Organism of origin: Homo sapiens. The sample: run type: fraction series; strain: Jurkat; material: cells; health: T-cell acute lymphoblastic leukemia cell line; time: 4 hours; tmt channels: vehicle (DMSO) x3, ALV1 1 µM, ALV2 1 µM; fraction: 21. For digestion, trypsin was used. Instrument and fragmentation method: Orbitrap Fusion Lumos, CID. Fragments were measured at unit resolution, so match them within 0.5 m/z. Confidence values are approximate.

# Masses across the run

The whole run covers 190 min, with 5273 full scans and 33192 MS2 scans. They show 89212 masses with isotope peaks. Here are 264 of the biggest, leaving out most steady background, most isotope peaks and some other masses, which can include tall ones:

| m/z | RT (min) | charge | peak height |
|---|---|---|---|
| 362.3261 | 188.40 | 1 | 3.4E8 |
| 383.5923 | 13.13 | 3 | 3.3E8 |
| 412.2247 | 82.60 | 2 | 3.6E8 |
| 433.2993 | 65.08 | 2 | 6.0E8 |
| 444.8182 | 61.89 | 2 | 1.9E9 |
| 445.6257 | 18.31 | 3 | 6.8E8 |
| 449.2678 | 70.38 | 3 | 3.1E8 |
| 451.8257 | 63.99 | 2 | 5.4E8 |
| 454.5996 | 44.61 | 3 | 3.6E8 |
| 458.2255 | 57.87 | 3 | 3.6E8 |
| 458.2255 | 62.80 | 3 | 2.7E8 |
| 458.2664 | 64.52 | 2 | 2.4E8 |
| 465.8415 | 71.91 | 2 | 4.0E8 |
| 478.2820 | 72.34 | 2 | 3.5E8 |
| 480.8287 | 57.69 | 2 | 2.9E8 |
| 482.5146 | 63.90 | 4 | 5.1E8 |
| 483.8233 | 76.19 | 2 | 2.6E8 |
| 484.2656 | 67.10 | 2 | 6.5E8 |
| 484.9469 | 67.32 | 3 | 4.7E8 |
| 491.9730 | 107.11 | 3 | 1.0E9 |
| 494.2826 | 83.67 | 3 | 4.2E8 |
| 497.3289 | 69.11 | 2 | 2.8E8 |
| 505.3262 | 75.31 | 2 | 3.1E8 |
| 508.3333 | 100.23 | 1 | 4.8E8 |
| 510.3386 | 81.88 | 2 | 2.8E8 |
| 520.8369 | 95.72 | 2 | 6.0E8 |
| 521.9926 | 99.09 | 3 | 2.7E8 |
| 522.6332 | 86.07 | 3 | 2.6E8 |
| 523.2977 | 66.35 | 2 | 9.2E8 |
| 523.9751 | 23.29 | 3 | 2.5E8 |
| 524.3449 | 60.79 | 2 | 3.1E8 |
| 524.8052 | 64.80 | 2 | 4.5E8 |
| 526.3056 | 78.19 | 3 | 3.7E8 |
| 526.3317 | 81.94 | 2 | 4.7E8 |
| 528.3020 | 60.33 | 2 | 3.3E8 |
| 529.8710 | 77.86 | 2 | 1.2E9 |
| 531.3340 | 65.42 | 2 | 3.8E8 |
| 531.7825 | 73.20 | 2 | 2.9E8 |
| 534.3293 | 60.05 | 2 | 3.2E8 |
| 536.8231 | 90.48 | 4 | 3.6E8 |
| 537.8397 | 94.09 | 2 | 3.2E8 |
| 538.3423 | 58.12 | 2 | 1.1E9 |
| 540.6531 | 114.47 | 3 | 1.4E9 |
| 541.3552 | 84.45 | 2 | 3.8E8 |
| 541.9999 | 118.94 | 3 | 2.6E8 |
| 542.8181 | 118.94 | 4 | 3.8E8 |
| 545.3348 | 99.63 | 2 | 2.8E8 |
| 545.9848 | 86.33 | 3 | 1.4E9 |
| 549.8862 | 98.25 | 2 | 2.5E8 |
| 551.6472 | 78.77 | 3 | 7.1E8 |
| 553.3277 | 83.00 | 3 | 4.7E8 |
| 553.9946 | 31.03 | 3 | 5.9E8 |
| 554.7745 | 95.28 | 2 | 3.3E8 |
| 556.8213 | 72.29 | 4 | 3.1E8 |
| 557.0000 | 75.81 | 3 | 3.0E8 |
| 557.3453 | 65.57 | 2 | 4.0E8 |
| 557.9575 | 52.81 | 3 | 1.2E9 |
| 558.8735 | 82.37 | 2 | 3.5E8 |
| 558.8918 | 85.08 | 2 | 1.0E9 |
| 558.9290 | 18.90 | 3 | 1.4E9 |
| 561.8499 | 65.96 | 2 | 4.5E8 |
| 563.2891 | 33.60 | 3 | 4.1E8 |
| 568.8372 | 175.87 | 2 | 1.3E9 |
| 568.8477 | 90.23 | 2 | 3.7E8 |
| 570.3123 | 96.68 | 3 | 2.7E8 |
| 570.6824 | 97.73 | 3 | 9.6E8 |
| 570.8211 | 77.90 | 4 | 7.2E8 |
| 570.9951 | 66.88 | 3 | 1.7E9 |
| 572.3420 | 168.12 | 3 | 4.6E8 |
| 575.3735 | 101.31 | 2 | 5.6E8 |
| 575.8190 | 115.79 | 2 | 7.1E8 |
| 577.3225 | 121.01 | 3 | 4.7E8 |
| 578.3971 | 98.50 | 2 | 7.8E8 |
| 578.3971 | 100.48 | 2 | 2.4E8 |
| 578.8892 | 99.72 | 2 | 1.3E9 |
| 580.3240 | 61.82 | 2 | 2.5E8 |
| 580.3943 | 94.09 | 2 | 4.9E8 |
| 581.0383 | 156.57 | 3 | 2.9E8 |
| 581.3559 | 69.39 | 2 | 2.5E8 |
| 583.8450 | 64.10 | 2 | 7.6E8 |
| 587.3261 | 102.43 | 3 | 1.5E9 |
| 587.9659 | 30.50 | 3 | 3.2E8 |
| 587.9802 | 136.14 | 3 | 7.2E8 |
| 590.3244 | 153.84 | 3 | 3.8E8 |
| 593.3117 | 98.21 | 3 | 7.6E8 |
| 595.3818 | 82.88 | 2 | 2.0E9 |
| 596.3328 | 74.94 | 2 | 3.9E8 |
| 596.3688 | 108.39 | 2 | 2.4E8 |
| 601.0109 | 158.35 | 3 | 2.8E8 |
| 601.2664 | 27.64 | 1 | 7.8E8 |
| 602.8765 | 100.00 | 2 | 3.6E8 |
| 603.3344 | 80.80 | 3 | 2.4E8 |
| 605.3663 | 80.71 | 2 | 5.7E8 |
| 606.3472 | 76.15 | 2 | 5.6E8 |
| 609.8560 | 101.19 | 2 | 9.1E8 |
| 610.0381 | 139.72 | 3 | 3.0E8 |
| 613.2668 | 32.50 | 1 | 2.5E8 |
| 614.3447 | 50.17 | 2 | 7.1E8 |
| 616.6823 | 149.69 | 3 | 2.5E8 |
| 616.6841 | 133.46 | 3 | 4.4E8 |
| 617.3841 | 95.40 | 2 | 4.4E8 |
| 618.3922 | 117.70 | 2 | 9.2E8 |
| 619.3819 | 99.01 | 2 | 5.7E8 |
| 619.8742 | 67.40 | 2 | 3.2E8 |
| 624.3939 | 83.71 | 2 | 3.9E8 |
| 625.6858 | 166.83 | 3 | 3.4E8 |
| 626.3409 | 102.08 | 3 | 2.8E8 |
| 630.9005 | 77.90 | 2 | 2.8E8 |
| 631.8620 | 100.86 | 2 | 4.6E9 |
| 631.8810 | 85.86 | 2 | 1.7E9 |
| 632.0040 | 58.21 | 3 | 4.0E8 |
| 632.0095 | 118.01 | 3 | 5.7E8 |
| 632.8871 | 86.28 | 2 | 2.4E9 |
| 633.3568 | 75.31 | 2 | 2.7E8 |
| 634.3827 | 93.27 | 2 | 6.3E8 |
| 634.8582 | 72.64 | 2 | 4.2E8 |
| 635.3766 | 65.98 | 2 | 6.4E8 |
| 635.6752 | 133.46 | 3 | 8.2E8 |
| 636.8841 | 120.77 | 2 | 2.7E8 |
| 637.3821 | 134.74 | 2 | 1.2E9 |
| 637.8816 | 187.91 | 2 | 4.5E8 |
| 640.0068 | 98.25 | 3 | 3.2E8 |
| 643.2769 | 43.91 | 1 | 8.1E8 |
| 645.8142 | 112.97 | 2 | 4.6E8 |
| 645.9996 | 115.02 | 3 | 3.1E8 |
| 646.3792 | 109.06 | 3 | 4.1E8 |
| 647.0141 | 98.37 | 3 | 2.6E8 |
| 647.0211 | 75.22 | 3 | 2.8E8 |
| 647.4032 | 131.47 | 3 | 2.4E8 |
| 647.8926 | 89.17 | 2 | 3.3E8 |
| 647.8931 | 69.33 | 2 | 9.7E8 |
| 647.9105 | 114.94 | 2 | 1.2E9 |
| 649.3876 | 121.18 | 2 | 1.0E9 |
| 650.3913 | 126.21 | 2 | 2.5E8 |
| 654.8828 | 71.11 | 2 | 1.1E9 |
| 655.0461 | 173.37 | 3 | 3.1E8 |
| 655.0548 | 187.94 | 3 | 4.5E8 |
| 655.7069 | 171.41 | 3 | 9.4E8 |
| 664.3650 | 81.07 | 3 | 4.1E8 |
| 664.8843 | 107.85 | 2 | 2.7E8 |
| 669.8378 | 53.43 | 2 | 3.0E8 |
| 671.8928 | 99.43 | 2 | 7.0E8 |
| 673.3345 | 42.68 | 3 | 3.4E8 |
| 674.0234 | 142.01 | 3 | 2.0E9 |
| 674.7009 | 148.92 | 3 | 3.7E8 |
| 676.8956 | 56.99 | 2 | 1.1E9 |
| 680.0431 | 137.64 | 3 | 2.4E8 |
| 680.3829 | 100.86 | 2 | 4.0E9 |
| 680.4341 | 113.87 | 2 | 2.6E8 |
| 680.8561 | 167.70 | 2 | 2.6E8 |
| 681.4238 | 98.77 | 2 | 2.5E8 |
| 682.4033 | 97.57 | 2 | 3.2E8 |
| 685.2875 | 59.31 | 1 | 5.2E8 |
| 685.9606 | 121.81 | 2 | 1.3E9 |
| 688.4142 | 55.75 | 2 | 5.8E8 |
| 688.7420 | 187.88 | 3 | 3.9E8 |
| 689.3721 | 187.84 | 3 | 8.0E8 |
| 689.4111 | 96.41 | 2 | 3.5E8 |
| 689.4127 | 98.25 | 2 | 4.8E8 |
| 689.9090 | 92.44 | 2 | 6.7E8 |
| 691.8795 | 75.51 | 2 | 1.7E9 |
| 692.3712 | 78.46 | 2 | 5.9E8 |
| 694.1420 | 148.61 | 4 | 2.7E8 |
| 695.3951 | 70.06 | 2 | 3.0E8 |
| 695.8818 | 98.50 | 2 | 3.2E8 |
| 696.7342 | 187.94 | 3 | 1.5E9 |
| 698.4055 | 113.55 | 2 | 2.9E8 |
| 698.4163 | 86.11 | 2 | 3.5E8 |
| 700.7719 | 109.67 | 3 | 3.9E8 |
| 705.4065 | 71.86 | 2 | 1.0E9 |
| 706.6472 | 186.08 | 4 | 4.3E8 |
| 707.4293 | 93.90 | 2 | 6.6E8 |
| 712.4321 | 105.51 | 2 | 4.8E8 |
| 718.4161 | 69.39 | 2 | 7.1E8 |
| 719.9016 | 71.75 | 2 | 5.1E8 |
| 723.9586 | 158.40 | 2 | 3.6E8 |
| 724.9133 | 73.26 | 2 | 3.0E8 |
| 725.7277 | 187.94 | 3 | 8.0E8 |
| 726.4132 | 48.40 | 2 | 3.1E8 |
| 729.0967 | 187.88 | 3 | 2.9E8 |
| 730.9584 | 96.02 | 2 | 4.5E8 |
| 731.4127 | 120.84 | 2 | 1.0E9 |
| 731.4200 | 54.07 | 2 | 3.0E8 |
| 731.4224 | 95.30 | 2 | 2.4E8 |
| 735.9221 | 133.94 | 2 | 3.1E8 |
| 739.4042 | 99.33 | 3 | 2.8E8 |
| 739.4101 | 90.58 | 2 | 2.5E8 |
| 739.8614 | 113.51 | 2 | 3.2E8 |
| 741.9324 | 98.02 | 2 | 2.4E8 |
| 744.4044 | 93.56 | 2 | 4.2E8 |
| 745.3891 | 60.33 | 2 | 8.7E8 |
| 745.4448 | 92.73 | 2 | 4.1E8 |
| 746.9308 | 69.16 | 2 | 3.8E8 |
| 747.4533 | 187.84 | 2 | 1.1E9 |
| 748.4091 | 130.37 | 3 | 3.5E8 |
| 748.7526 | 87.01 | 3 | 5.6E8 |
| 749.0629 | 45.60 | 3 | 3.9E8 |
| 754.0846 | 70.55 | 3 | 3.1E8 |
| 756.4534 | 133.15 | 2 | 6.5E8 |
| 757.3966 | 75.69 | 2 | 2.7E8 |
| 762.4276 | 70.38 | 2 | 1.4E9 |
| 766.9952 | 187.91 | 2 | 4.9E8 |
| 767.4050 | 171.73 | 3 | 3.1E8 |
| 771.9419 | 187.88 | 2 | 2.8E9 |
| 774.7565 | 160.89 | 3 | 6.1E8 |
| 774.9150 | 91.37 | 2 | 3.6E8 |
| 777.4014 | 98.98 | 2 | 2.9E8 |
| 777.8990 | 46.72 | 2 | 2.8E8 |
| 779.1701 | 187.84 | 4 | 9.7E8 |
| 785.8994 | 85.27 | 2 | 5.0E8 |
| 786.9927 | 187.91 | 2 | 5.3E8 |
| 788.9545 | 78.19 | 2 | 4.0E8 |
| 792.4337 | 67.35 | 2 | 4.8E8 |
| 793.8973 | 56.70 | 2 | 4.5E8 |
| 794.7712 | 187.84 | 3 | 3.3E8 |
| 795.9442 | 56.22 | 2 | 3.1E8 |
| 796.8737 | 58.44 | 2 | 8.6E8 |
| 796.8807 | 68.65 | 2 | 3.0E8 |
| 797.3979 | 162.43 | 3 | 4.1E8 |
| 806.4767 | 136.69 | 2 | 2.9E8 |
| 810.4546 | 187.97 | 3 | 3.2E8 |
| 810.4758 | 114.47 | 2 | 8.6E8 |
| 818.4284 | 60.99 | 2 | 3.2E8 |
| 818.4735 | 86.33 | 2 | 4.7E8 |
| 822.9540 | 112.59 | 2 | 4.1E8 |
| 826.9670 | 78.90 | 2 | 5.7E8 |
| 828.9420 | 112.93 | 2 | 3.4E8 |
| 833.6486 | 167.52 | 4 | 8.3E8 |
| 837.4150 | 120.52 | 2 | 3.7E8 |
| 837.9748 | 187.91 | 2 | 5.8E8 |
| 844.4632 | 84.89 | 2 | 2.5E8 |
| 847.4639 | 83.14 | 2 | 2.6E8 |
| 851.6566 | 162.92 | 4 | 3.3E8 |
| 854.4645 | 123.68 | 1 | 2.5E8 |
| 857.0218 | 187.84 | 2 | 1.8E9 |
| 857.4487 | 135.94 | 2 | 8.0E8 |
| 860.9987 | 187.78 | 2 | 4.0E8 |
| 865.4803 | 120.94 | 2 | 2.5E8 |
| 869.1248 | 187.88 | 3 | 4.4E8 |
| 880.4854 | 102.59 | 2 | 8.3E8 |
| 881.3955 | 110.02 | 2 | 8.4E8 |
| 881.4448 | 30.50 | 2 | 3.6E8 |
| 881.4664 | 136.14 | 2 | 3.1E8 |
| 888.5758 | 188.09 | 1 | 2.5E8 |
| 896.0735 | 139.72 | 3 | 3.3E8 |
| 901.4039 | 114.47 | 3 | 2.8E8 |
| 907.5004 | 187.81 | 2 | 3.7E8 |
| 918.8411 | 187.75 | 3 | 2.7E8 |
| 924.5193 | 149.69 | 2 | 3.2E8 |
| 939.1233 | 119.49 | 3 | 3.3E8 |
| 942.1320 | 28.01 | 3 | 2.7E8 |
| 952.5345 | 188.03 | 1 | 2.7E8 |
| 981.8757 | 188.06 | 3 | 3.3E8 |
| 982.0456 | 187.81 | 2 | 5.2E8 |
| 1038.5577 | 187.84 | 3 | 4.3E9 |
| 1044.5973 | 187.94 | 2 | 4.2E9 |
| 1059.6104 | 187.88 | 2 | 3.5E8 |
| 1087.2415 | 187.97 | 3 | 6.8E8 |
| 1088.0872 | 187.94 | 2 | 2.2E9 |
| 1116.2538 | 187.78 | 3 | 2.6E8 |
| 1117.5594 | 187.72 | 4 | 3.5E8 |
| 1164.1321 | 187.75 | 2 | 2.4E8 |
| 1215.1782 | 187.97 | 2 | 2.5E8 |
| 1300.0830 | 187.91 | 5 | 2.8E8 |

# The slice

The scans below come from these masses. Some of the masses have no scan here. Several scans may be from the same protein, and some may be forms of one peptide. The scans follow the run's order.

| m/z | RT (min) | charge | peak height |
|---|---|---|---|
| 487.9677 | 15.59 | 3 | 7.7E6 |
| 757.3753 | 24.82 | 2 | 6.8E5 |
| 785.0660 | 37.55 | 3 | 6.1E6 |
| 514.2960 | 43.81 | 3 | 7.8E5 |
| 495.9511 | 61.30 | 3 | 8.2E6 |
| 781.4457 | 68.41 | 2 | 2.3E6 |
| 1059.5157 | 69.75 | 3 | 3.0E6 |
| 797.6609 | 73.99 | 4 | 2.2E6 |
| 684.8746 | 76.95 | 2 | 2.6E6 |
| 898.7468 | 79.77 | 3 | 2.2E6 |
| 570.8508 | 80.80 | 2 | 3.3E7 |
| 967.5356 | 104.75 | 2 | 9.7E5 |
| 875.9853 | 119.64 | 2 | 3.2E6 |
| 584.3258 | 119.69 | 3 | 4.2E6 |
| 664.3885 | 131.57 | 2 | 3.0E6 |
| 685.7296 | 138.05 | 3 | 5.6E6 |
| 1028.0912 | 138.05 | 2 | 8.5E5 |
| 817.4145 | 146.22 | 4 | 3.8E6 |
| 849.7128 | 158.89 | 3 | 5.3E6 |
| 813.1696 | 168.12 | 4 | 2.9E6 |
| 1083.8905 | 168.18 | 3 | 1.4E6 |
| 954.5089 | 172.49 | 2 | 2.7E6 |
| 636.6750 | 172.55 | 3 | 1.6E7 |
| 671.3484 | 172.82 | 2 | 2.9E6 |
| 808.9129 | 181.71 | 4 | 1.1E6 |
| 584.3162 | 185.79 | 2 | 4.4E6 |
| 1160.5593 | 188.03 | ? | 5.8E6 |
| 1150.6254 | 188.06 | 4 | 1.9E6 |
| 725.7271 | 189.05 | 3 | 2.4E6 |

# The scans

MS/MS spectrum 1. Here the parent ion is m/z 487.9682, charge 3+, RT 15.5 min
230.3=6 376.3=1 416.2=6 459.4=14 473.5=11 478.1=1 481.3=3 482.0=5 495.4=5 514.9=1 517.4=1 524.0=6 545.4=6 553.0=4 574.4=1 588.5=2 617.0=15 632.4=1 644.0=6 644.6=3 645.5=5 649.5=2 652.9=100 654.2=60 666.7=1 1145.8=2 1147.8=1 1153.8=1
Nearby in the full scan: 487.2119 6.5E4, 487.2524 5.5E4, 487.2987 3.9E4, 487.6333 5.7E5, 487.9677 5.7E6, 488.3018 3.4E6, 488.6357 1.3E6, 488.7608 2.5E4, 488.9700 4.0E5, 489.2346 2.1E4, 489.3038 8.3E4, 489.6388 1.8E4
Likeliest peptide: (tmt)-GEESK(tmt)PK(tmt) (70%); (tmt)-GEEK(tmt)SPK(tmt) (30%)
More than one sequence is compatible with the scan.
Identified fragments (first sequence):
y1+	376.3
y4++	459.4
y2+	473.5
precursor-H2O+++	482.0
b5++	495.4
y5++	524.0
b3+	545.4
y6++	588.5
b4+	632.4

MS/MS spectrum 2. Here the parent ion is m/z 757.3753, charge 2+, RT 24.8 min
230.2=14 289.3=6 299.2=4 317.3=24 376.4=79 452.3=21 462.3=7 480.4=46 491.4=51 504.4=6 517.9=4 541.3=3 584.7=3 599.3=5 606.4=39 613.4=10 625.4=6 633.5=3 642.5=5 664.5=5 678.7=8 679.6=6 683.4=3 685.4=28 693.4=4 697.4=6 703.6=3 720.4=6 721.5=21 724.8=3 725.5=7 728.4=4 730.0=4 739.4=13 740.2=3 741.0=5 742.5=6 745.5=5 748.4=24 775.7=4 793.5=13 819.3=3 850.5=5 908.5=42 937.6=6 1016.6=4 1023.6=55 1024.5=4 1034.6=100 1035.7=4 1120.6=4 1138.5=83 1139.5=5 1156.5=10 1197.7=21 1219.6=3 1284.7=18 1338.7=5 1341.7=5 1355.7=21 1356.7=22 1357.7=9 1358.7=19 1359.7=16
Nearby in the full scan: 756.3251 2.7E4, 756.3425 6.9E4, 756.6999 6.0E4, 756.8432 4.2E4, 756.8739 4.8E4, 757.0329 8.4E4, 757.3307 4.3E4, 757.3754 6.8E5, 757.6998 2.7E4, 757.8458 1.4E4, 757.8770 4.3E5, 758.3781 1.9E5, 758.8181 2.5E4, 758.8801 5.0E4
Likeliest peptide: (tmt)-SYPSEDDDK(tmt) (99%)
Identified fragments:
a1+	289.3
b1+	317.3
y1+	376.4
a2+	452.3
b2-H2O+	462.3
b2+	480.4
y2+	491.4
y7++	517.9
y8++	599.3
y3+	606.4
b4+	664.5
y4+	721.5
precursor-H2O++	748.4
b5+	793.5
y5+	850.5
b6+	908.5
y6+	937.6
y7-H2O+	1016.6
b7+	1023.6
b7+ M+1	1024.5
y7+	1034.6
y7+ M+1	1035.7
b8-H2O+	1120.6
b8+	1138.5
b8+ M+1	1139.5
y8+	1197.7

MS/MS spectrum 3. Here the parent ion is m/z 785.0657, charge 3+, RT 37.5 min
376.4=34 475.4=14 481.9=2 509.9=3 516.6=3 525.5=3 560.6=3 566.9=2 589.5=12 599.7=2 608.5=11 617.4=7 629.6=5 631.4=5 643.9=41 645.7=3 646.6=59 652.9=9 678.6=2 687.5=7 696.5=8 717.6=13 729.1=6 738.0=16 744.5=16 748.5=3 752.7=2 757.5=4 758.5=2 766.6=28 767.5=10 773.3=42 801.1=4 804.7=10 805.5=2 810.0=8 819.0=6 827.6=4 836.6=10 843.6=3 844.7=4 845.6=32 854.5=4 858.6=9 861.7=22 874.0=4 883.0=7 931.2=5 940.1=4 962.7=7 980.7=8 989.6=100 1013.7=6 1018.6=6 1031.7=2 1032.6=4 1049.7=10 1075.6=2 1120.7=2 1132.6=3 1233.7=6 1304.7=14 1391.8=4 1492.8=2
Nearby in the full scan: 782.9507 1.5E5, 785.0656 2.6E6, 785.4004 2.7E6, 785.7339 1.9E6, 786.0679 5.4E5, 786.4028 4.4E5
Likeliest peptide: (tmt)-SDQALNC(cam)GGTASTGSAGNVK(tmt) (99%)
Identified fragments:
y1+	376.4
y2+	475.4
y8++	481.9
y9++	525.5
y3+	589.5
b10-H2O++	608.5
b10++	617.4
y4-NH3+	629.6
b4+	631.4
b11-H2O++	643.9
y4+	646.6
b11++	652.9
b12-H2O++	687.5
b12++	696.5
y5+	717.6
b13-H2O++	738.0
b5+	744.5
y14++	748.5
b14-H2O++	766.6
y6+	804.7
b15-H2O++	810.0
b15++	819.0
y7-H2O+	843.6
b16-H2O++	845.6
b16++	854.5
b6+	858.6
y7+	861.7
b17-H2O++	874.0
b17++	883.0
b18++	940.1
y8+	962.7
b19-H2O++	980.7
b19++	989.6
b7+	1018.6
y9-H2O+	1031.7
y9-NH3+	1032.6
y9+	1049.7
b8+	1075.6
y10+	1120.7
b9+	1132.6
b10+	1233.7
b11+	1304.7
b12+	1391.8
b13+	1492.8

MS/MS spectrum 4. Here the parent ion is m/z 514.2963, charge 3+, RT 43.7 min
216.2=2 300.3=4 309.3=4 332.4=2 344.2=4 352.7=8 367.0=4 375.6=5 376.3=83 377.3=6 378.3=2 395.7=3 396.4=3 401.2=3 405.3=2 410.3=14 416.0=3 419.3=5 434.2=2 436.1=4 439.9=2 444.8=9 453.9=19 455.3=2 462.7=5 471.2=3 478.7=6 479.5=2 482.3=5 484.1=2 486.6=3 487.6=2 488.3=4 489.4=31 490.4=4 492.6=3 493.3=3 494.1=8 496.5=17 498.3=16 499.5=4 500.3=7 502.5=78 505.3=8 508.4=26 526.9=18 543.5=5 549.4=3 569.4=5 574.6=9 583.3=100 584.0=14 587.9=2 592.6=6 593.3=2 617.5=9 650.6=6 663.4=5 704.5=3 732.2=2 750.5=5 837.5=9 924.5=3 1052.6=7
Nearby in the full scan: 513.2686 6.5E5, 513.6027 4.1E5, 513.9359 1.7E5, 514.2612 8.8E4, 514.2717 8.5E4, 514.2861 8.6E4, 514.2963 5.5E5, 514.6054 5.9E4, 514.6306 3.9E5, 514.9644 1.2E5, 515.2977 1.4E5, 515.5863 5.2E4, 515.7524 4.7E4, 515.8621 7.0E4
Likeliest peptide: (tmt)-GYVNSSSQIK(tmt) (99%)
Identified fragments:
y3++	309.3
y4++	352.7
y1+	376.3
y1+ M+1	377.3
y5++	396.4
b6-H2O++	410.3
b6++	419.3
y6++	439.9
b7-H2O++	453.9
y2+	489.4
y2+ M+1	490.4
precursor-H2O+++	508.4
b8++	526.9
b3+	549.4
b9-H2O++	574.6
b9++	583.3
y3+	617.5
b4+	663.4
y4+	704.5
b5+	750.5
b6+	837.5
b7+	924.5
b8+	1052.6

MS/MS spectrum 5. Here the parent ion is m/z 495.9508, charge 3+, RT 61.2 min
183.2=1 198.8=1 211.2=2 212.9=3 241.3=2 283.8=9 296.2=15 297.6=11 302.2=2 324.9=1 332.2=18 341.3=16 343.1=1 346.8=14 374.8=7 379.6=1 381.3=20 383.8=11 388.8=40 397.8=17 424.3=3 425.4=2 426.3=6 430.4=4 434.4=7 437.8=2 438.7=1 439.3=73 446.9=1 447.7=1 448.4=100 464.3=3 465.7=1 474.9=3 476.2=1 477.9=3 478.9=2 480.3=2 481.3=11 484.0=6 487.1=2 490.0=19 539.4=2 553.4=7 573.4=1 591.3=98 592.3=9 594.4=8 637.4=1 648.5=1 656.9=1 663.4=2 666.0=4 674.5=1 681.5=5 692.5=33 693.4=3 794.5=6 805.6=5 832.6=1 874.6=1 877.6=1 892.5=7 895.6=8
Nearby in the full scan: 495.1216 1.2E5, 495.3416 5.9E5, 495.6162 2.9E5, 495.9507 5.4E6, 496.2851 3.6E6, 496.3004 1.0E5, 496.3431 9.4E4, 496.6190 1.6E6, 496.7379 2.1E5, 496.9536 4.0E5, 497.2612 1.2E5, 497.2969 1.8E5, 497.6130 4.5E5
Likeliest peptide: (tmt)-GHGLSITPLPAGH (99%)
Identified fragments:
y6++	296.2
b4++	297.6
b5-H2O++	332.2
b5++	341.3
y7++	346.8
y4+	381.3
b6-H2O++	388.8
b6++	397.8
b2+	424.3
y9-H2O++	437.8
b7-H2O++	439.3
b7++	448.4
b3+	481.3
precursor-H2O+++	490.0
b9++	553.4
y6+	591.3
y6+ M+1	592.3
b4+	594.4
b12++	666.0
b5+	681.5
y7+	692.5
y7+ M+1	693.4
b6+	794.5
y8+	805.6
y9+	892.5
b7+	895.6

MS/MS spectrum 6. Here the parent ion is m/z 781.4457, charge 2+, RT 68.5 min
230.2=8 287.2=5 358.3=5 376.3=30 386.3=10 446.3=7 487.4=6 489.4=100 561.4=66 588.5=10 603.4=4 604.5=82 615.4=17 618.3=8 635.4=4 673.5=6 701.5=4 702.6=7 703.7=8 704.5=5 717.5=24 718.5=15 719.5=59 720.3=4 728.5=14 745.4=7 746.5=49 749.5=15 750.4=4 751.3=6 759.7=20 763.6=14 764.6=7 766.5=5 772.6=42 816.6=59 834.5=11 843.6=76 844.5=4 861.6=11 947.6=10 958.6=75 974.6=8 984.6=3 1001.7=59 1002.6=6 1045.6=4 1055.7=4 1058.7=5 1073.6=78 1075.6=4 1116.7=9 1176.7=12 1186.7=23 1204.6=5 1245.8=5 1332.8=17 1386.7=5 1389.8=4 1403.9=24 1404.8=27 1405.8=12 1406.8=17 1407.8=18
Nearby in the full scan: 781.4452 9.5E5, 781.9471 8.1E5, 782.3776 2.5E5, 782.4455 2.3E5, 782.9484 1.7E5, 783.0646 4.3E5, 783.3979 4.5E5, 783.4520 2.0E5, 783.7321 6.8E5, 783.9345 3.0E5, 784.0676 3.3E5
Likeliest peptide: (tmt)-GVTQIDN(deam)DLK(tmt) (99%)
Identified fragments:
b1+	287.2
y1+	376.3
b2+	386.3
b3+	487.4
y2+	489.4
y3+	604.5
b4+	615.4
y4-H2O+	701.5
y4-NH3+	702.6
y4+	719.5
y4+ M+1	720.3
b5+	728.5
precursor-H2O++	772.6
y5+	834.5
b6+	843.6
b6+ M+1	844.5
y6+	947.6
b7+	958.6
a8+	1045.6
b8-H2O+	1055.7
y7-NH3+	1058.7
b8+	1073.6
y7+	1075.6
y8+	1176.7
b9+	1186.7

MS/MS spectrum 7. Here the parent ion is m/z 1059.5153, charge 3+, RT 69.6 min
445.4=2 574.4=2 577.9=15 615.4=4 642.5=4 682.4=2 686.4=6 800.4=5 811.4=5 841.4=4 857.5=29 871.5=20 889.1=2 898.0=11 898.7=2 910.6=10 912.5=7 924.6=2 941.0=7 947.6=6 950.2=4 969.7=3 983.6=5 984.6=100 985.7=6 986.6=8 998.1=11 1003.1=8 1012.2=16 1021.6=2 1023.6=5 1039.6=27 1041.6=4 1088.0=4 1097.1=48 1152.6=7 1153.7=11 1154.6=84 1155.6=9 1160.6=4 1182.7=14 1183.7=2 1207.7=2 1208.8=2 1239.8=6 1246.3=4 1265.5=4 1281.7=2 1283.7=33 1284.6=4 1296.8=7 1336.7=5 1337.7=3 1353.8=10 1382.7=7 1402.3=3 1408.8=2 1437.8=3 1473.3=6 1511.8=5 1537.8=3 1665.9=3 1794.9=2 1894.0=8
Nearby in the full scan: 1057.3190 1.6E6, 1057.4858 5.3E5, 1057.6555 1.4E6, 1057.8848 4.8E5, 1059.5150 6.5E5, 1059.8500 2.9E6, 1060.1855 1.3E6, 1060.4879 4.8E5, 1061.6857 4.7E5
Likeliest peptide: (tmt)-QEQAGQLPTGGGPSQEVEPAEGPEEAAAGR (99%)
Identified fragments:
y5+	445.4
y6+	574.4
y12++	577.9
b3+	615.4
y13++	642.5
y8+	800.4
y16-H2O++	811.4
y9+	857.5
b6+	871.5
b16-H2O++	889.1
b16++	898.0
y18++	912.5
y19++	941.0
b17++	947.6
y20++	969.7
b7+	984.6
b7+ M+1	985.7
y10+	986.6
y21++	998.1
b18-H2O++	1003.1
b18++	1012.2
y11-H2O+ or y22-H2O++	1039.6
y23++	1097.1
y24++	1153.7
y12+	1154.6
y12+ M+1	1155.6
b21++	1160.6
b9+	1182.7
b9+ M+1	1183.7
b10+	1239.8
y26++	1246.3
y27++	1281.7
y13+	1283.7
y13+ M+1	1284.6
b11+	1296.8
b12+	1353.8
y14+	1382.7
b26++	1402.3
b27++	1437.8
b28++	1473.3
y15+	1511.8
b14+	1537.8
b15+	1665.9
b16+	1794.9
b17+	1894.0

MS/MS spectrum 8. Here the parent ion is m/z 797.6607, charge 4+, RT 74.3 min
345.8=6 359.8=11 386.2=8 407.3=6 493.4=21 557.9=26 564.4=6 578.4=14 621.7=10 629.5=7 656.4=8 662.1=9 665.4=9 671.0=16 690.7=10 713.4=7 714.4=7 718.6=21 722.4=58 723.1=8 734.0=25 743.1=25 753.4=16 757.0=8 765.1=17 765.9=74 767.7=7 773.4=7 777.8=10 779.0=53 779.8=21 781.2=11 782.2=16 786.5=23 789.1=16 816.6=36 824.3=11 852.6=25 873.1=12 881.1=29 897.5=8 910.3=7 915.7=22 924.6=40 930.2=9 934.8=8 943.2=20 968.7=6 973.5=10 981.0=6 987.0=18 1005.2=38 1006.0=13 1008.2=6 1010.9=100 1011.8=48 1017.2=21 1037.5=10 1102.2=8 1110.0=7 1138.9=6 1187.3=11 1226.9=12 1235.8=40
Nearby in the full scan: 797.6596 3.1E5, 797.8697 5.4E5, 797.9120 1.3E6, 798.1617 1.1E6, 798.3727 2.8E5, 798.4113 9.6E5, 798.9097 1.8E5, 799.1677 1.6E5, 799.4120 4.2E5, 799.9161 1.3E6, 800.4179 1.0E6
Likeliest peptide: (tmt)-MK(tmt)PPGGESSNLFGSPEEATPSSRPNR (99%)
Identified fragments:
b2++	359.8
y3+	386.2
y7++	407.3
y9++	493.4
y10++	557.9
b7++	578.4
y5+	629.5
b9++	665.4
y12++	671.0
y13++	714.4
b2+	718.6
b10++	722.4
y14++	743.1
b11++	779.0
y15++	816.6
y24+++	824.3
b12++	852.6
y16++	873.1
b13++	881.1
y8-NH3+	897.5
b14-H2O++	915.7
b14++	924.6
y17++	930.2
b25+++	1005.2
y19++	1017.2
b16++	1037.5
b17++	1102.2
y21++	1110.0
y23++	1187.3
y24++	1235.8

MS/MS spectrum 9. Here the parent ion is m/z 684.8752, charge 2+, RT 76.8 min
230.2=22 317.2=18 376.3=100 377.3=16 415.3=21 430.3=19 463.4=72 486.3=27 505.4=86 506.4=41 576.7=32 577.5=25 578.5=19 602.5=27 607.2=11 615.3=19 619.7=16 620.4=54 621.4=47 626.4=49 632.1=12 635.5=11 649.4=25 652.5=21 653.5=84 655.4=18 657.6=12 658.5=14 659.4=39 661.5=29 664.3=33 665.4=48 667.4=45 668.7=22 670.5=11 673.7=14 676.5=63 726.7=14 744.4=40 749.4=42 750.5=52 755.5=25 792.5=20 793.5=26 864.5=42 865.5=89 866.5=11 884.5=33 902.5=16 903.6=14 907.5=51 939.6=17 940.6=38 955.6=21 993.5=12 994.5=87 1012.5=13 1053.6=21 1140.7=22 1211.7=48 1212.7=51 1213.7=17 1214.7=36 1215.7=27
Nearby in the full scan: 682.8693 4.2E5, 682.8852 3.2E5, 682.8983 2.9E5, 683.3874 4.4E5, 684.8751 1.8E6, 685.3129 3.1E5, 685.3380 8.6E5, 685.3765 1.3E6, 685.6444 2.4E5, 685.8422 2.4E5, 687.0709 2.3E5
Likeliest peptide: (tmt)-SLFGDDEK(tmt) (99%)
Identified fragments:
b1+	317.2
y1+	376.3
y1+ M+1	377.3
b2+	430.3
y2+	505.4
y3-H2O+	602.5
y3+	620.4
b5+	749.4
y5+	792.5
b6+	864.5
y6+	939.6
b7+	993.5

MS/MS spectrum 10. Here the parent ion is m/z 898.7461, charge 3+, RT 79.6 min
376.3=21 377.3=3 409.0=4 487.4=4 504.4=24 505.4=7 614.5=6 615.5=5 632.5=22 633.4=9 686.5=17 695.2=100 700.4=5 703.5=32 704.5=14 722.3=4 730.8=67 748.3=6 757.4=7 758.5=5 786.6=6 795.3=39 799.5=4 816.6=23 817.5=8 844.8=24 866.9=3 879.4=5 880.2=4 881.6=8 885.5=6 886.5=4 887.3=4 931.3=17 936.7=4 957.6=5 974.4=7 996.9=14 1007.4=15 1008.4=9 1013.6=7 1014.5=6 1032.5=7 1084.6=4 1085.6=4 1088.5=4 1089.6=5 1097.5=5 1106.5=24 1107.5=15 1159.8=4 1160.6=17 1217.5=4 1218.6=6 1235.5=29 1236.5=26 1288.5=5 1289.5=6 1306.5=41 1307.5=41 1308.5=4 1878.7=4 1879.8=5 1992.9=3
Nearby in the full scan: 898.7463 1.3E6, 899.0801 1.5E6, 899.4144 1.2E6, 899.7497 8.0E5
Likeliest peptide: DDGEDSEMQVEAPSDSSVIAQQK(tmt) (99%)
Identified fragments:
y1+	376.3
y1+ M+1	377.3
y5++	409.0
y2-NH3+	487.4
y2+	504.4
y2+ M+1	505.4
y3-H2O+	614.5
y3+	632.5
y3+ M+1	633.4
y11++	695.2
y4+	703.5
y4+ M+1	704.5
y12++	730.8
b7+	748.3
y13++	795.3
y5-NH3+	799.5
y5+	816.6
y5+ M+1	817.5
y14++	844.8
b8+	879.4
b17-H2O++	881.6
b18-H2O++ or b18-NH3++	931.3
b9+	1007.4
b9+ M+1	1008.4
b10-H2O+	1088.5
b10+	1106.5
b10+ M+1	1107.5
b11-H2O+	1217.5
b11+	1235.5
b11+ M+1	1236.5
b12-H2O+	1288.5
b12-NH3+	1289.5
b12+	1306.5
b12+ M+1	1307.5
b18+	1878.7
b18+ M+1	1879.8

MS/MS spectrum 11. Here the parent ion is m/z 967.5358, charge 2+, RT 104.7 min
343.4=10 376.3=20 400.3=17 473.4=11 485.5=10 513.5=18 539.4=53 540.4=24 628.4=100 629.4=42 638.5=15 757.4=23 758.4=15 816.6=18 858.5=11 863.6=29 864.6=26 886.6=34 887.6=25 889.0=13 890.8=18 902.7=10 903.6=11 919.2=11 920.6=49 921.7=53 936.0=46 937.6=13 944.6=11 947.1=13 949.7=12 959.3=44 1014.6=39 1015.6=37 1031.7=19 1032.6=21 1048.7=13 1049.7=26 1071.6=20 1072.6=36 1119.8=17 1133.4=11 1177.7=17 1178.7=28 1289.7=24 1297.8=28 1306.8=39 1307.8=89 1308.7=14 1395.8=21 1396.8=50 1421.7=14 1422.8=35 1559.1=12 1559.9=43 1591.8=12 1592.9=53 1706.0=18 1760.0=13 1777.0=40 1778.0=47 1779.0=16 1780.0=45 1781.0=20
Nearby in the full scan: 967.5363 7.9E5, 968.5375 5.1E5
Likeliest peptide: (tmt)-IGIDEEQGPQVYK(tmt) (99%)
Identified fragments:
b1+	343.4
y1+	376.3
b2+	400.3
a3+	485.5
b3+	513.5
y2+	539.4
y2+ M+1	540.4
b4+	628.4
b4+ M+1	629.4
y3+	638.5
b5+	757.4
b5+ M+1	758.4
a6+	858.5
y5+	863.6
b6+	886.6
b6+ M+1	887.6
y6-NH3+	903.6
y6+	920.6
b7+	1014.6
y7-NH3+	1031.7
y7+	1048.7
b8+	1071.6
y8+	1177.7
y9-NH3+	1289.7
y9+	1306.8
b11+	1395.8
y10+	1421.7
y12+	1591.8

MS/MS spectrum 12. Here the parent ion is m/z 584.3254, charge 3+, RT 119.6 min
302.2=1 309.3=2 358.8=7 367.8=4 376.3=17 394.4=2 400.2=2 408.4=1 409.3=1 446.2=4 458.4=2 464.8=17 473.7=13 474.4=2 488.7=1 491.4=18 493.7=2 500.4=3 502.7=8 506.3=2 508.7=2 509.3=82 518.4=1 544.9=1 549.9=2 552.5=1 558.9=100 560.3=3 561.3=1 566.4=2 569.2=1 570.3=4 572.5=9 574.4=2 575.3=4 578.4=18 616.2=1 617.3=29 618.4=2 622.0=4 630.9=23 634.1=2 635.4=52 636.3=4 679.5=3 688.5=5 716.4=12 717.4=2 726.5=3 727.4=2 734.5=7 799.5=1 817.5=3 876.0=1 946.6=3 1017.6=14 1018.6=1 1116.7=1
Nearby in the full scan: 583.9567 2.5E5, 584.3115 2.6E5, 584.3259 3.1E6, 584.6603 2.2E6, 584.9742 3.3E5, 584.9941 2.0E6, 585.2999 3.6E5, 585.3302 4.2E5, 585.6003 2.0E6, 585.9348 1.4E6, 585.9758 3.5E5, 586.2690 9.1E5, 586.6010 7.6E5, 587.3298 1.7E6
Likeliest peptide: (tmt)-EFPITEAVGSDK(tmt) (99%)
Identified fragments:
y5++	367.8
y1+	376.3
b6-H2O++	464.8
b6++	473.7
y2+	491.4
b7-H2O++	500.4
b7++	509.3
b8++	558.9
y3-H2O+	560.3
y3-H2O+ M+1	561.3
y3+	578.4
y4-H2O+	617.3
y4-H2O+ M+1	618.4
b10-H2O++	622.0
b10++	630.9
y4+	635.4
y4+ M+1	636.3
b11-H2O++	679.5
b4+	716.4
b4+ M+1	717.4
y5+	734.5
b5+	817.5
b6+	946.6
b7+	1017.6
b7+ M+1	1018.6
b8+	1116.7

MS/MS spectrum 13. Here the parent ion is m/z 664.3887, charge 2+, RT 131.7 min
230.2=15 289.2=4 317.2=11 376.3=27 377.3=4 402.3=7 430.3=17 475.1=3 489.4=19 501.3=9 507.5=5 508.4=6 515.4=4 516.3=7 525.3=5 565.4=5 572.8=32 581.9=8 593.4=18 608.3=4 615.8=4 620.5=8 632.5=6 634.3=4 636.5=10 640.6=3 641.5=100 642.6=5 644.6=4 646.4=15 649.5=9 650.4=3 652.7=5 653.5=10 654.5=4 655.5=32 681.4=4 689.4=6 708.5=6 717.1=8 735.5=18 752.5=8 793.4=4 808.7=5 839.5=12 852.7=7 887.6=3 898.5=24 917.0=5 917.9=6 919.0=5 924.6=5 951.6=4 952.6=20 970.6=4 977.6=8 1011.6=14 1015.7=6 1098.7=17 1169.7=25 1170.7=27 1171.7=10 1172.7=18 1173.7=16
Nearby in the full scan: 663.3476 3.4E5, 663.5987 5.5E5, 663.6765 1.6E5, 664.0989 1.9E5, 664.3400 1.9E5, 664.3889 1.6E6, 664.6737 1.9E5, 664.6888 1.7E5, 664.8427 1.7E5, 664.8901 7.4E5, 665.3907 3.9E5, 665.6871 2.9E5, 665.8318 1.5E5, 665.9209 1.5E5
Likeliest peptide: (tmt)-SYLDMLK(tmt) (90%)
Identified fragments:
a1+	289.2
b1+	317.2
y1+	376.3
y1+ M+1	377.3
y2+	489.4
a3+	565.4
b3+	593.4
y3+	620.5
precursor-H2O++	655.5
b4+	708.5
y4+	735.5
b5+	839.5
a6+	924.6
b6+	952.6
y6+	1011.6

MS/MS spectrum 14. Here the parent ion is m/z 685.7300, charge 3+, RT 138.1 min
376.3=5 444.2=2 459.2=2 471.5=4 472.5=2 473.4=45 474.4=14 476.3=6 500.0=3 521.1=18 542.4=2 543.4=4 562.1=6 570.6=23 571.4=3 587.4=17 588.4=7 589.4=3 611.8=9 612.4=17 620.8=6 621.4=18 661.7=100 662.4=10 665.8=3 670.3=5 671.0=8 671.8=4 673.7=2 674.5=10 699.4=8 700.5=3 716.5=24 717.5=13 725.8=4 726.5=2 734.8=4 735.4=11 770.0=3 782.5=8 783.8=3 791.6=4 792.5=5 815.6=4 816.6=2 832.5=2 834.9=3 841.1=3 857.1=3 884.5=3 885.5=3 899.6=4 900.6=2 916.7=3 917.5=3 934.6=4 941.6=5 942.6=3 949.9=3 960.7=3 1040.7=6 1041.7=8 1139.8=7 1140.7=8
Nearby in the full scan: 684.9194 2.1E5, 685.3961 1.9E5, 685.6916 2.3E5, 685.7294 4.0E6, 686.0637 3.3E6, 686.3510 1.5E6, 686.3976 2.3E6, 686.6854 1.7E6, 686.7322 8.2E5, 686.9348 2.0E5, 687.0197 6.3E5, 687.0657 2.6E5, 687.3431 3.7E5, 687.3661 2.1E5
Likeliest peptide: (tmt)-PSEIEVGVVTVENPK(tmt) (99%)
Identified fragments:
y1+	376.3
y2+	473.4
y2+ M+1	474.4
b8++	521.1
b3+	543.4
b9++	570.6
y3+	587.4
y3+ M+1	588.4
b11-H2O++	661.7
y4-NH3+	699.4
y4+	716.5
y4+ M+1	717.5
y5+	815.6
y5+ M+1	816.6
b6+	884.5
y6-NH3+	899.6
y6-NH3+ M+1	900.6
y6+	916.7
b7+	941.6
b7+ M+1	942.6
b8+	1040.7
b9+	1139.8

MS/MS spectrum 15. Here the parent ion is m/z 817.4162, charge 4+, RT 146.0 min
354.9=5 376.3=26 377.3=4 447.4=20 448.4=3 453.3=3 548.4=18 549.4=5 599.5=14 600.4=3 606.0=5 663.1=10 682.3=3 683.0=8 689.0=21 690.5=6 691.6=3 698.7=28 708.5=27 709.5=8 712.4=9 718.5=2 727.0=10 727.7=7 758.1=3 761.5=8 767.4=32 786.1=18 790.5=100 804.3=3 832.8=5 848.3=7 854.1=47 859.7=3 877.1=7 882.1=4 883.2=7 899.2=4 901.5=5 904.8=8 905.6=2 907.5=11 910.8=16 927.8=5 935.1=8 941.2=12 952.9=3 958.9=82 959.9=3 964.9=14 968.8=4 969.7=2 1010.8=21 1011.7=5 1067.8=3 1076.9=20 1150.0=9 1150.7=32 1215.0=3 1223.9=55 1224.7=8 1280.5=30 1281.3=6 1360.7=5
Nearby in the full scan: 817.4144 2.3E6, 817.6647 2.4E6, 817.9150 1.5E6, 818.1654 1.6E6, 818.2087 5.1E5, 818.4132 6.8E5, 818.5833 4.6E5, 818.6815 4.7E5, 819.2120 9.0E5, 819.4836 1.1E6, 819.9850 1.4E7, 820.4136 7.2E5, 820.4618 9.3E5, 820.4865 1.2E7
Likeliest peptide: (tmt)-HTGPGILSM(ox)ANAGPNTN(deam)GSQFFIC(cam)TAK(tmt) (40%); (tmt)-HTGPGILSM(ox)AN(deam)AGPNTNGSQFFIC(cam)TAK(tmt) (30%); (tmt)-HTGPGILSM(ox)ANAGPN(deam)TNGSQFFIC(cam)TAK(tmt) (20%); (tmt)-HTGPGILSM(ox)ANAGPNTNGSQ(deam)FFIC(cam)TAK(tmt) (10%)
Positional isomers that this scan does not fully resolve.
Identified fragments (first sequence):
y4++	354.9
y1+	376.3
y1+ M+1	377.3
y2+	447.4
y2+ M+1	448.4
b7++	453.3
y3+	548.4
y3+ M+1	549.4
b10++	606.0
b11++	663.1
y4-H2O+	690.5
y4-H2O+ M+1	691.6
b12++	698.7
y4+	708.5
y4+ M+1	709.5
b13++	727.0
y13++	859.7
b16++	883.2
b7+	905.6
b20++	1076.9
b21++	1150.0
b22++	1223.9
b23++	1280.5

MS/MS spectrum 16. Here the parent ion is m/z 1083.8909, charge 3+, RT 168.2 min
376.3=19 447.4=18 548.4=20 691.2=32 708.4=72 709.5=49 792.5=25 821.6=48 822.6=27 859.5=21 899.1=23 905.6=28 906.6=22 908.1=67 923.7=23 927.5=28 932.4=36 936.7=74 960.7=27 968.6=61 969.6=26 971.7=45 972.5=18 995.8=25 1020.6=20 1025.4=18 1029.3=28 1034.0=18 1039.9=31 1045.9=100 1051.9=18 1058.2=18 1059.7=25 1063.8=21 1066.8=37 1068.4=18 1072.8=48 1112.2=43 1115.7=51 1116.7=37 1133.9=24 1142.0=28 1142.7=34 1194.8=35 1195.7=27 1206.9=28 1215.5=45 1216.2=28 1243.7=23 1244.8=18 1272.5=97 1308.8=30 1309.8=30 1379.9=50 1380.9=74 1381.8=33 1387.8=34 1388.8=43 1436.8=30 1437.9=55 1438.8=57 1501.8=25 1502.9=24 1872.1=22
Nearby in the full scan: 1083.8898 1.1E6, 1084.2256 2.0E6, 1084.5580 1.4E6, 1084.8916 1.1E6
Likeliest peptide: (tmt)-HTGPGILSMANAGPNTNGSQFFIC(cam)TAK(tmt) (99%)
Identified fragments:
y1+	376.3
y2+	447.4
y3+	548.4
y4+	708.4
b6+	792.5
y5+	821.6
y5+ M+1	822.6
b7+	905.6
b17++	932.4
b18++	960.7
y6+	968.6
y6+ M+1	969.6
y16++	971.7
b20++	1068.4
y7+	1115.7
y7+ M+1	1116.7
b21++	1142.0
b10+	1194.8
b10+ M+1	1195.7
b22++	1215.5
y8+	1243.7
y8+ M+1	1244.8
b11+	1308.8
b11+ M+1	1309.8
b12+	1379.9
y10+	1387.8
b13+	1436.8
b26++	1437.9
y11+	1501.8
y11+ M+1	1502.9

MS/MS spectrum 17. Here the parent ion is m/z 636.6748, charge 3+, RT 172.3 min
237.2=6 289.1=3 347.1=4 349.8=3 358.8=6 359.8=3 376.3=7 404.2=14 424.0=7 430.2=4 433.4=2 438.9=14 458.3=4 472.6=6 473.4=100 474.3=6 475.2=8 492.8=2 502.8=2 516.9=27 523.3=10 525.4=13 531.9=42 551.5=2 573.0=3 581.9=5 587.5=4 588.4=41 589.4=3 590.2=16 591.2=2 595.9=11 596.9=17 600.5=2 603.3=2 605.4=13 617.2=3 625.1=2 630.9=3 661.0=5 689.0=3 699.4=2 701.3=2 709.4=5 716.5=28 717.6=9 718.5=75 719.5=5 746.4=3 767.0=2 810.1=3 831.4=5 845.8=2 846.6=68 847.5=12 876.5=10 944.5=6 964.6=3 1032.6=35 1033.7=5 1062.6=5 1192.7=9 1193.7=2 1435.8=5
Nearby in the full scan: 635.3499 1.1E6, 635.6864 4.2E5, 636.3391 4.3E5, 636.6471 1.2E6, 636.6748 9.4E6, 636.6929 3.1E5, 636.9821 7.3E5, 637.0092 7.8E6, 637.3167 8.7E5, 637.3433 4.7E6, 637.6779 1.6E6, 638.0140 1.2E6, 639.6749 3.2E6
Likeliest peptide: (tmt)-DLFIQWC(cam)QDPK(tmt) (99%)
Identified fragments:
y2++	237.2
y4++	358.8
y1+	376.3
b5++	424.0
y5++	438.9
b2+	458.3
y2+	473.4
y2+ M+1	474.3
b6++	516.9
y6++	531.9
y3+	588.4
y3+ M+1	589.4
y7++	595.9
b7++	596.9
b3+	605.4
b8++	661.0
y4-NH3+	699.4
b9-H2O++	709.4
y4+	716.5
y4+ M+1	717.6
b4+ or b9++	718.5
b10++	767.0
b5+	846.6
b5+ M+1	847.5
y5+	876.5
b6+	1032.6
b6+ M+1	1033.7
y6+	1062.6
b7+	1192.7
b7+ M+1	1193.7
b9+	1435.8

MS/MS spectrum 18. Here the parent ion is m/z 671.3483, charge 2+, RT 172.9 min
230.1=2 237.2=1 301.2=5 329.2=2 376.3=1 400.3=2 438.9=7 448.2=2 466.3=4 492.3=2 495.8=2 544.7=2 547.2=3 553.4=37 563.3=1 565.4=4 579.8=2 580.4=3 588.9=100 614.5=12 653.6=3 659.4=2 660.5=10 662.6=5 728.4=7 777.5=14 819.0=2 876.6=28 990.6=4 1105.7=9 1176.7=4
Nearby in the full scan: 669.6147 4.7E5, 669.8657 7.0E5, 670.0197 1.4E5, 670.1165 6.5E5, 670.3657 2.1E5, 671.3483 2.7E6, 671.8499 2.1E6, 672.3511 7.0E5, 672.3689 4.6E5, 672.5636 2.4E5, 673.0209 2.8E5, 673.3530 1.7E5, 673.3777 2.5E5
Likeliest peptide: (tmt)-LGDVYVNDAF (99%)
Identified fragments:
y2+	237.2
b2+	400.3
y4-H2O+	448.2
y4+	466.3
y5-H2O+	547.2
y5+	565.4
b4+	614.5
precursor-H2O++	662.6
y6+	728.4
b5+	777.5
b6+	876.6
b7+	990.6
b8+	1105.7
b9+	1176.7

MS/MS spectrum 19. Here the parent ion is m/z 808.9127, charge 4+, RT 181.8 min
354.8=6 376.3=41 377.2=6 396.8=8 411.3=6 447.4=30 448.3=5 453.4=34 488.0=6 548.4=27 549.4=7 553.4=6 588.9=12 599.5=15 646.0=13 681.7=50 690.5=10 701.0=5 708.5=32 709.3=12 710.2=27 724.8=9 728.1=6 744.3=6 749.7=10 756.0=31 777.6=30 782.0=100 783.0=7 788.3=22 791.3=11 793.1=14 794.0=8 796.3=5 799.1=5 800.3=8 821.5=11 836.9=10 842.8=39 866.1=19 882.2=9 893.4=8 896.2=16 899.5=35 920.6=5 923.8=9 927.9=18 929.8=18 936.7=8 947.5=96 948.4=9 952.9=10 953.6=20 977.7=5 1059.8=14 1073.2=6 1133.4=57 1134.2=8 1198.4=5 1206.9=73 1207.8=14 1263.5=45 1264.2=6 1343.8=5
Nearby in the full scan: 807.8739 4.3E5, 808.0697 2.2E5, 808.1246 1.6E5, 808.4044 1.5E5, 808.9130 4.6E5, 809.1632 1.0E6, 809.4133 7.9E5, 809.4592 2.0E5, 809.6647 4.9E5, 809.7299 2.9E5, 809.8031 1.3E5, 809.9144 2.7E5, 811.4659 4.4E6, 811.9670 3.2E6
Likeliest peptide: (tmt)-HTGPGILSMAN(-nh3)AGPNTNGSQFFIC(cam)TAK(tmt) (30%); other (70%)
Identified fragments:
y4++	354.8
y1+	376.3
y1+ M+1	377.2
b6++	396.8
y5++	411.3
y2+	447.4
y2+ M+1	448.3
b7++	453.4
y3+	548.4
y3+ M+1	549.4
y4-H2O+	690.5
y4+	708.5
y4+ M+1	709.3
y5+	821.5
b17++	923.8
b20++	1059.8
b21++	1133.4
b22++	1206.9
b23++	1263.5

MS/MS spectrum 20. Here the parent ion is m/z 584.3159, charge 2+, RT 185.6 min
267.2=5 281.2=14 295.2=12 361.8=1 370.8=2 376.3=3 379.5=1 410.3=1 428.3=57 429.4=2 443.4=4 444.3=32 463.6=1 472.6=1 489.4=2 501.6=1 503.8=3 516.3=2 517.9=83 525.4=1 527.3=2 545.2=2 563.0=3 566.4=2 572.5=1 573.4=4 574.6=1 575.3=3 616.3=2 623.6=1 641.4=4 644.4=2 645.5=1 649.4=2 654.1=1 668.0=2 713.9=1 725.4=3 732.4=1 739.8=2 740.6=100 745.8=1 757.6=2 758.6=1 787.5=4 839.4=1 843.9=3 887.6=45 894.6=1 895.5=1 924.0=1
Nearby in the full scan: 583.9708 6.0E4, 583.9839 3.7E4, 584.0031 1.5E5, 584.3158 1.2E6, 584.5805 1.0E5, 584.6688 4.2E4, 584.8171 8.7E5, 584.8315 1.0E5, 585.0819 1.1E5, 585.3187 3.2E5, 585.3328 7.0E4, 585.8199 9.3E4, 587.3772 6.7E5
Likeliest peptide: (tmt)-VNPTVFFD (99%)
Identified fragments:
y2+	281.2
y3+	428.3
y3+ M+1	429.4
b2+	443.4
y4+	527.3
precursor-H2O++	575.3
b4+	641.4
y6+	725.4
b5+	740.6
b6+	887.6

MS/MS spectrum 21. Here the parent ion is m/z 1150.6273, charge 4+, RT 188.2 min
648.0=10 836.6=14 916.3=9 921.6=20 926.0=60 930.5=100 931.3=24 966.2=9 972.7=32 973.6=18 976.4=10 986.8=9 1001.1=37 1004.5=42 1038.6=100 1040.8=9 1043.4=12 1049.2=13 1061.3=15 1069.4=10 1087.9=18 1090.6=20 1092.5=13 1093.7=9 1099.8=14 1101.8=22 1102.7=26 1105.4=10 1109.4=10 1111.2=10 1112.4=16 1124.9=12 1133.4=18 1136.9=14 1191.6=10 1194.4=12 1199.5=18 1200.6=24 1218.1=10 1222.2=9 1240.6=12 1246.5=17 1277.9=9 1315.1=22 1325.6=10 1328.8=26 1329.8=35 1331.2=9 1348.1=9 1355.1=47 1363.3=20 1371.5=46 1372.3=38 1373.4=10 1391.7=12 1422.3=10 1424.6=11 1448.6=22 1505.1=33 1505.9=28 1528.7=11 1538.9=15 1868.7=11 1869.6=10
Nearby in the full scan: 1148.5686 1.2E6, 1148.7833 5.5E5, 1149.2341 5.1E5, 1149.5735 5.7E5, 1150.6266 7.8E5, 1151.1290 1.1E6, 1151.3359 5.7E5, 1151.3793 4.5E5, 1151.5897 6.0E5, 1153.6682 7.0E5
Likeliest peptide: unknown

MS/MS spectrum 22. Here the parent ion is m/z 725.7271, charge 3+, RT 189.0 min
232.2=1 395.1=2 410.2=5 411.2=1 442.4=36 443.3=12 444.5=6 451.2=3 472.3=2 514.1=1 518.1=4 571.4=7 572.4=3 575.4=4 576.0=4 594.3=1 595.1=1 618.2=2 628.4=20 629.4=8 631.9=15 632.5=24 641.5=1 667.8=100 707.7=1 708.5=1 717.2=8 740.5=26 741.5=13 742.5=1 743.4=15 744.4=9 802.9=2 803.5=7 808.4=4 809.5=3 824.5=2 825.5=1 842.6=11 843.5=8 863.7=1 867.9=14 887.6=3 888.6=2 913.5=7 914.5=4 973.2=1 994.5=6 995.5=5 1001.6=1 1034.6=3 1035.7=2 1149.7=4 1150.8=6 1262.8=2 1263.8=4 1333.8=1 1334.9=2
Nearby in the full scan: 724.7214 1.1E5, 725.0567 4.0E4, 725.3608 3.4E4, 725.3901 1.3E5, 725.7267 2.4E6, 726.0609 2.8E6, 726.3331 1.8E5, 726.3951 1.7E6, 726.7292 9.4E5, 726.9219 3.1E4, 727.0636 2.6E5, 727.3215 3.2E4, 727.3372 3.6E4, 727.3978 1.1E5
Likeliest peptide: (tmt)-VNPTVFFDIAVDGEPLGR (99%)
Identified fragments:
y2+	232.2
y4+	442.4
y6+	628.4
y6+ M+1	629.4
b9++	631.9
b10++	667.8
b11++	717.2
b5+	740.5
b5+ M+1	741.5
y7+	743.4
y7+ M+1	744.4
b13++	802.9
y8-H2O+	824.5
y8-H2O+ M+1	825.5
y8+	842.6
b14++	867.9
b6+	887.6
y9+	913.5
y9+ M+1	914.5
b7+	1034.6
b8+	1149.7
b9+	1262.8
b10+	1333.8

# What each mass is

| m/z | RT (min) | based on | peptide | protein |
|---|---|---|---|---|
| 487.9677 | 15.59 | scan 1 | (tmt)-GEESK(tmt)PK(tmt) (uncertain) | CBX1, if the peptide is right |
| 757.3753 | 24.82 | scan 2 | (tmt)-SYPSEDDDK(tmt) | CBX1 |
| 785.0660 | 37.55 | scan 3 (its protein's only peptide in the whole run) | (tmt)-SDQALNC(cam)GGTASTGSAGNVK(tmt) | RFXAP (rests on one peptide) |
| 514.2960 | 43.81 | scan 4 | (tmt)-GYVNSSSQIK(tmt) | WDR44 |
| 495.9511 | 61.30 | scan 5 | (tmt)-GHGLSITPLPAGH | CPSF2 |
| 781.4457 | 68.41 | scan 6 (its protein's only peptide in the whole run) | (tmt)-GVTQIDN(deam)DLK(tmt) | ATP6V1C1 (rests on one peptide) |
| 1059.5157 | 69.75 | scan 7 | (tmt)-QEQAGQLPTGGGPSQEVEPAEGPEEAAAGR | PIEZO1 |
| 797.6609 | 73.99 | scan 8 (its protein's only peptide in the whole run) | (tmt)-MK(tmt)PPGGESSNLFGSPEEATPSSRPNR | JPT2 (rests on one peptide) |
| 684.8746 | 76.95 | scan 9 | (tmt)-SLFGDDEK(tmt) | CPSF2 |
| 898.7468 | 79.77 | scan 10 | DDGEDSEMQVEAPSDSSVIAQQK(tmt) | CPSF2 |
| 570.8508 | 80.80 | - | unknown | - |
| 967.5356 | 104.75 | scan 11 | (tmt)-IGIDEEQGPQVYK(tmt) | PSMA6 |
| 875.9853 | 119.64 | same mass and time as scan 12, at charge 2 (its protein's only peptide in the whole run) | (tmt)-EFPITEAVGSDK(tmt) | MIS18BP1 (rests on one peptide) |
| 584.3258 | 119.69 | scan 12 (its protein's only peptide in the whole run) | (tmt)-EFPITEAVGSDK(tmt) | MIS18BP1 (rests on one peptide) |
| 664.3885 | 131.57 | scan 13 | (tmt)-SYLDMLK(tmt) | PIEZO1 |
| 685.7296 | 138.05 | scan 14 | (tmt)-PSEIEVGVVTVENPK(tmt) | PSMA6 |
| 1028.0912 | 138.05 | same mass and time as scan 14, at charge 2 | (tmt)-PSEIEVGVVTVENPK(tmt) | PSMA6 |
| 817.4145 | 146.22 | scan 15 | (tmt)-HTGPGILSM(ox)ANAGPNTN(deam)GSQFFIC(cam)TAK(tmt) (site uncertain) | PPIA |
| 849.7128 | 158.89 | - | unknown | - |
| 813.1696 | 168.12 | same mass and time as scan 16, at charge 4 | (tmt)-HTGPGILSMANAGPNTNGSQFFIC(cam)TAK(tmt) | PPIA |
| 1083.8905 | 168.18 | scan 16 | (tmt)-HTGPGILSMANAGPNTNGSQFFIC(cam)TAK(tmt) | PPIA |
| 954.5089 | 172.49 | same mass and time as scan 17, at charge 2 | (tmt)-DLFIQWC(cam)QDPK(tmt) | CPSF2 |
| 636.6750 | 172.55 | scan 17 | (tmt)-DLFIQWC(cam)QDPK(tmt) | CPSF2 |
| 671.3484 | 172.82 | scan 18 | (tmt)-LGDVYVNDAF | PGK1 (or a close relative) |
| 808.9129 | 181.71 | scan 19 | (tmt)-HTGPGILSMAN(-nh3)AGPNTNGSQFFIC(cam)TAK(tmt) (only a guess) | PPIA, if the peptide is right |
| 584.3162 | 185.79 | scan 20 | (tmt)-VNPTVFFD | PPIA |
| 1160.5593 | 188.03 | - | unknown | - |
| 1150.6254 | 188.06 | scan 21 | unknown | - |
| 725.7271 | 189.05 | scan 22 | (tmt)-VNPTVFFDIAVDGEPLGR | PPIA |

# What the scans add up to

- Scans 5, 9, 10 and 17: 4 peptides of Cleavage and polyadenylation specificity factor subunit 2 (CPSF2, Q9P2I0). These scans cover residues 141-153, 340-350, 655-677 and 681-688 of its 782 residues.
- Scans 7 and 13: 2 peptides of Piezo-type mechanosensitive ion channel component 1 (PIEZO1, Q92508). These scans cover residues 1153-1159 and 1471-1500 of its 2521 residues.
- Scans 11 and 14: 2 peptides of Proteasome subunit alpha type-6 (PSMA6, P60900). These scans cover residues 141-153 and 212-226 of its 246 residues.
- Scans 15, 16, 20 and 22: 3 peptides of Peptidyl-prolyl cis-trans isomerase A (PPIA, P62937). These scans cover residues 2-19 and 92-118 of its 165 residues. Scan 19 may belong here too.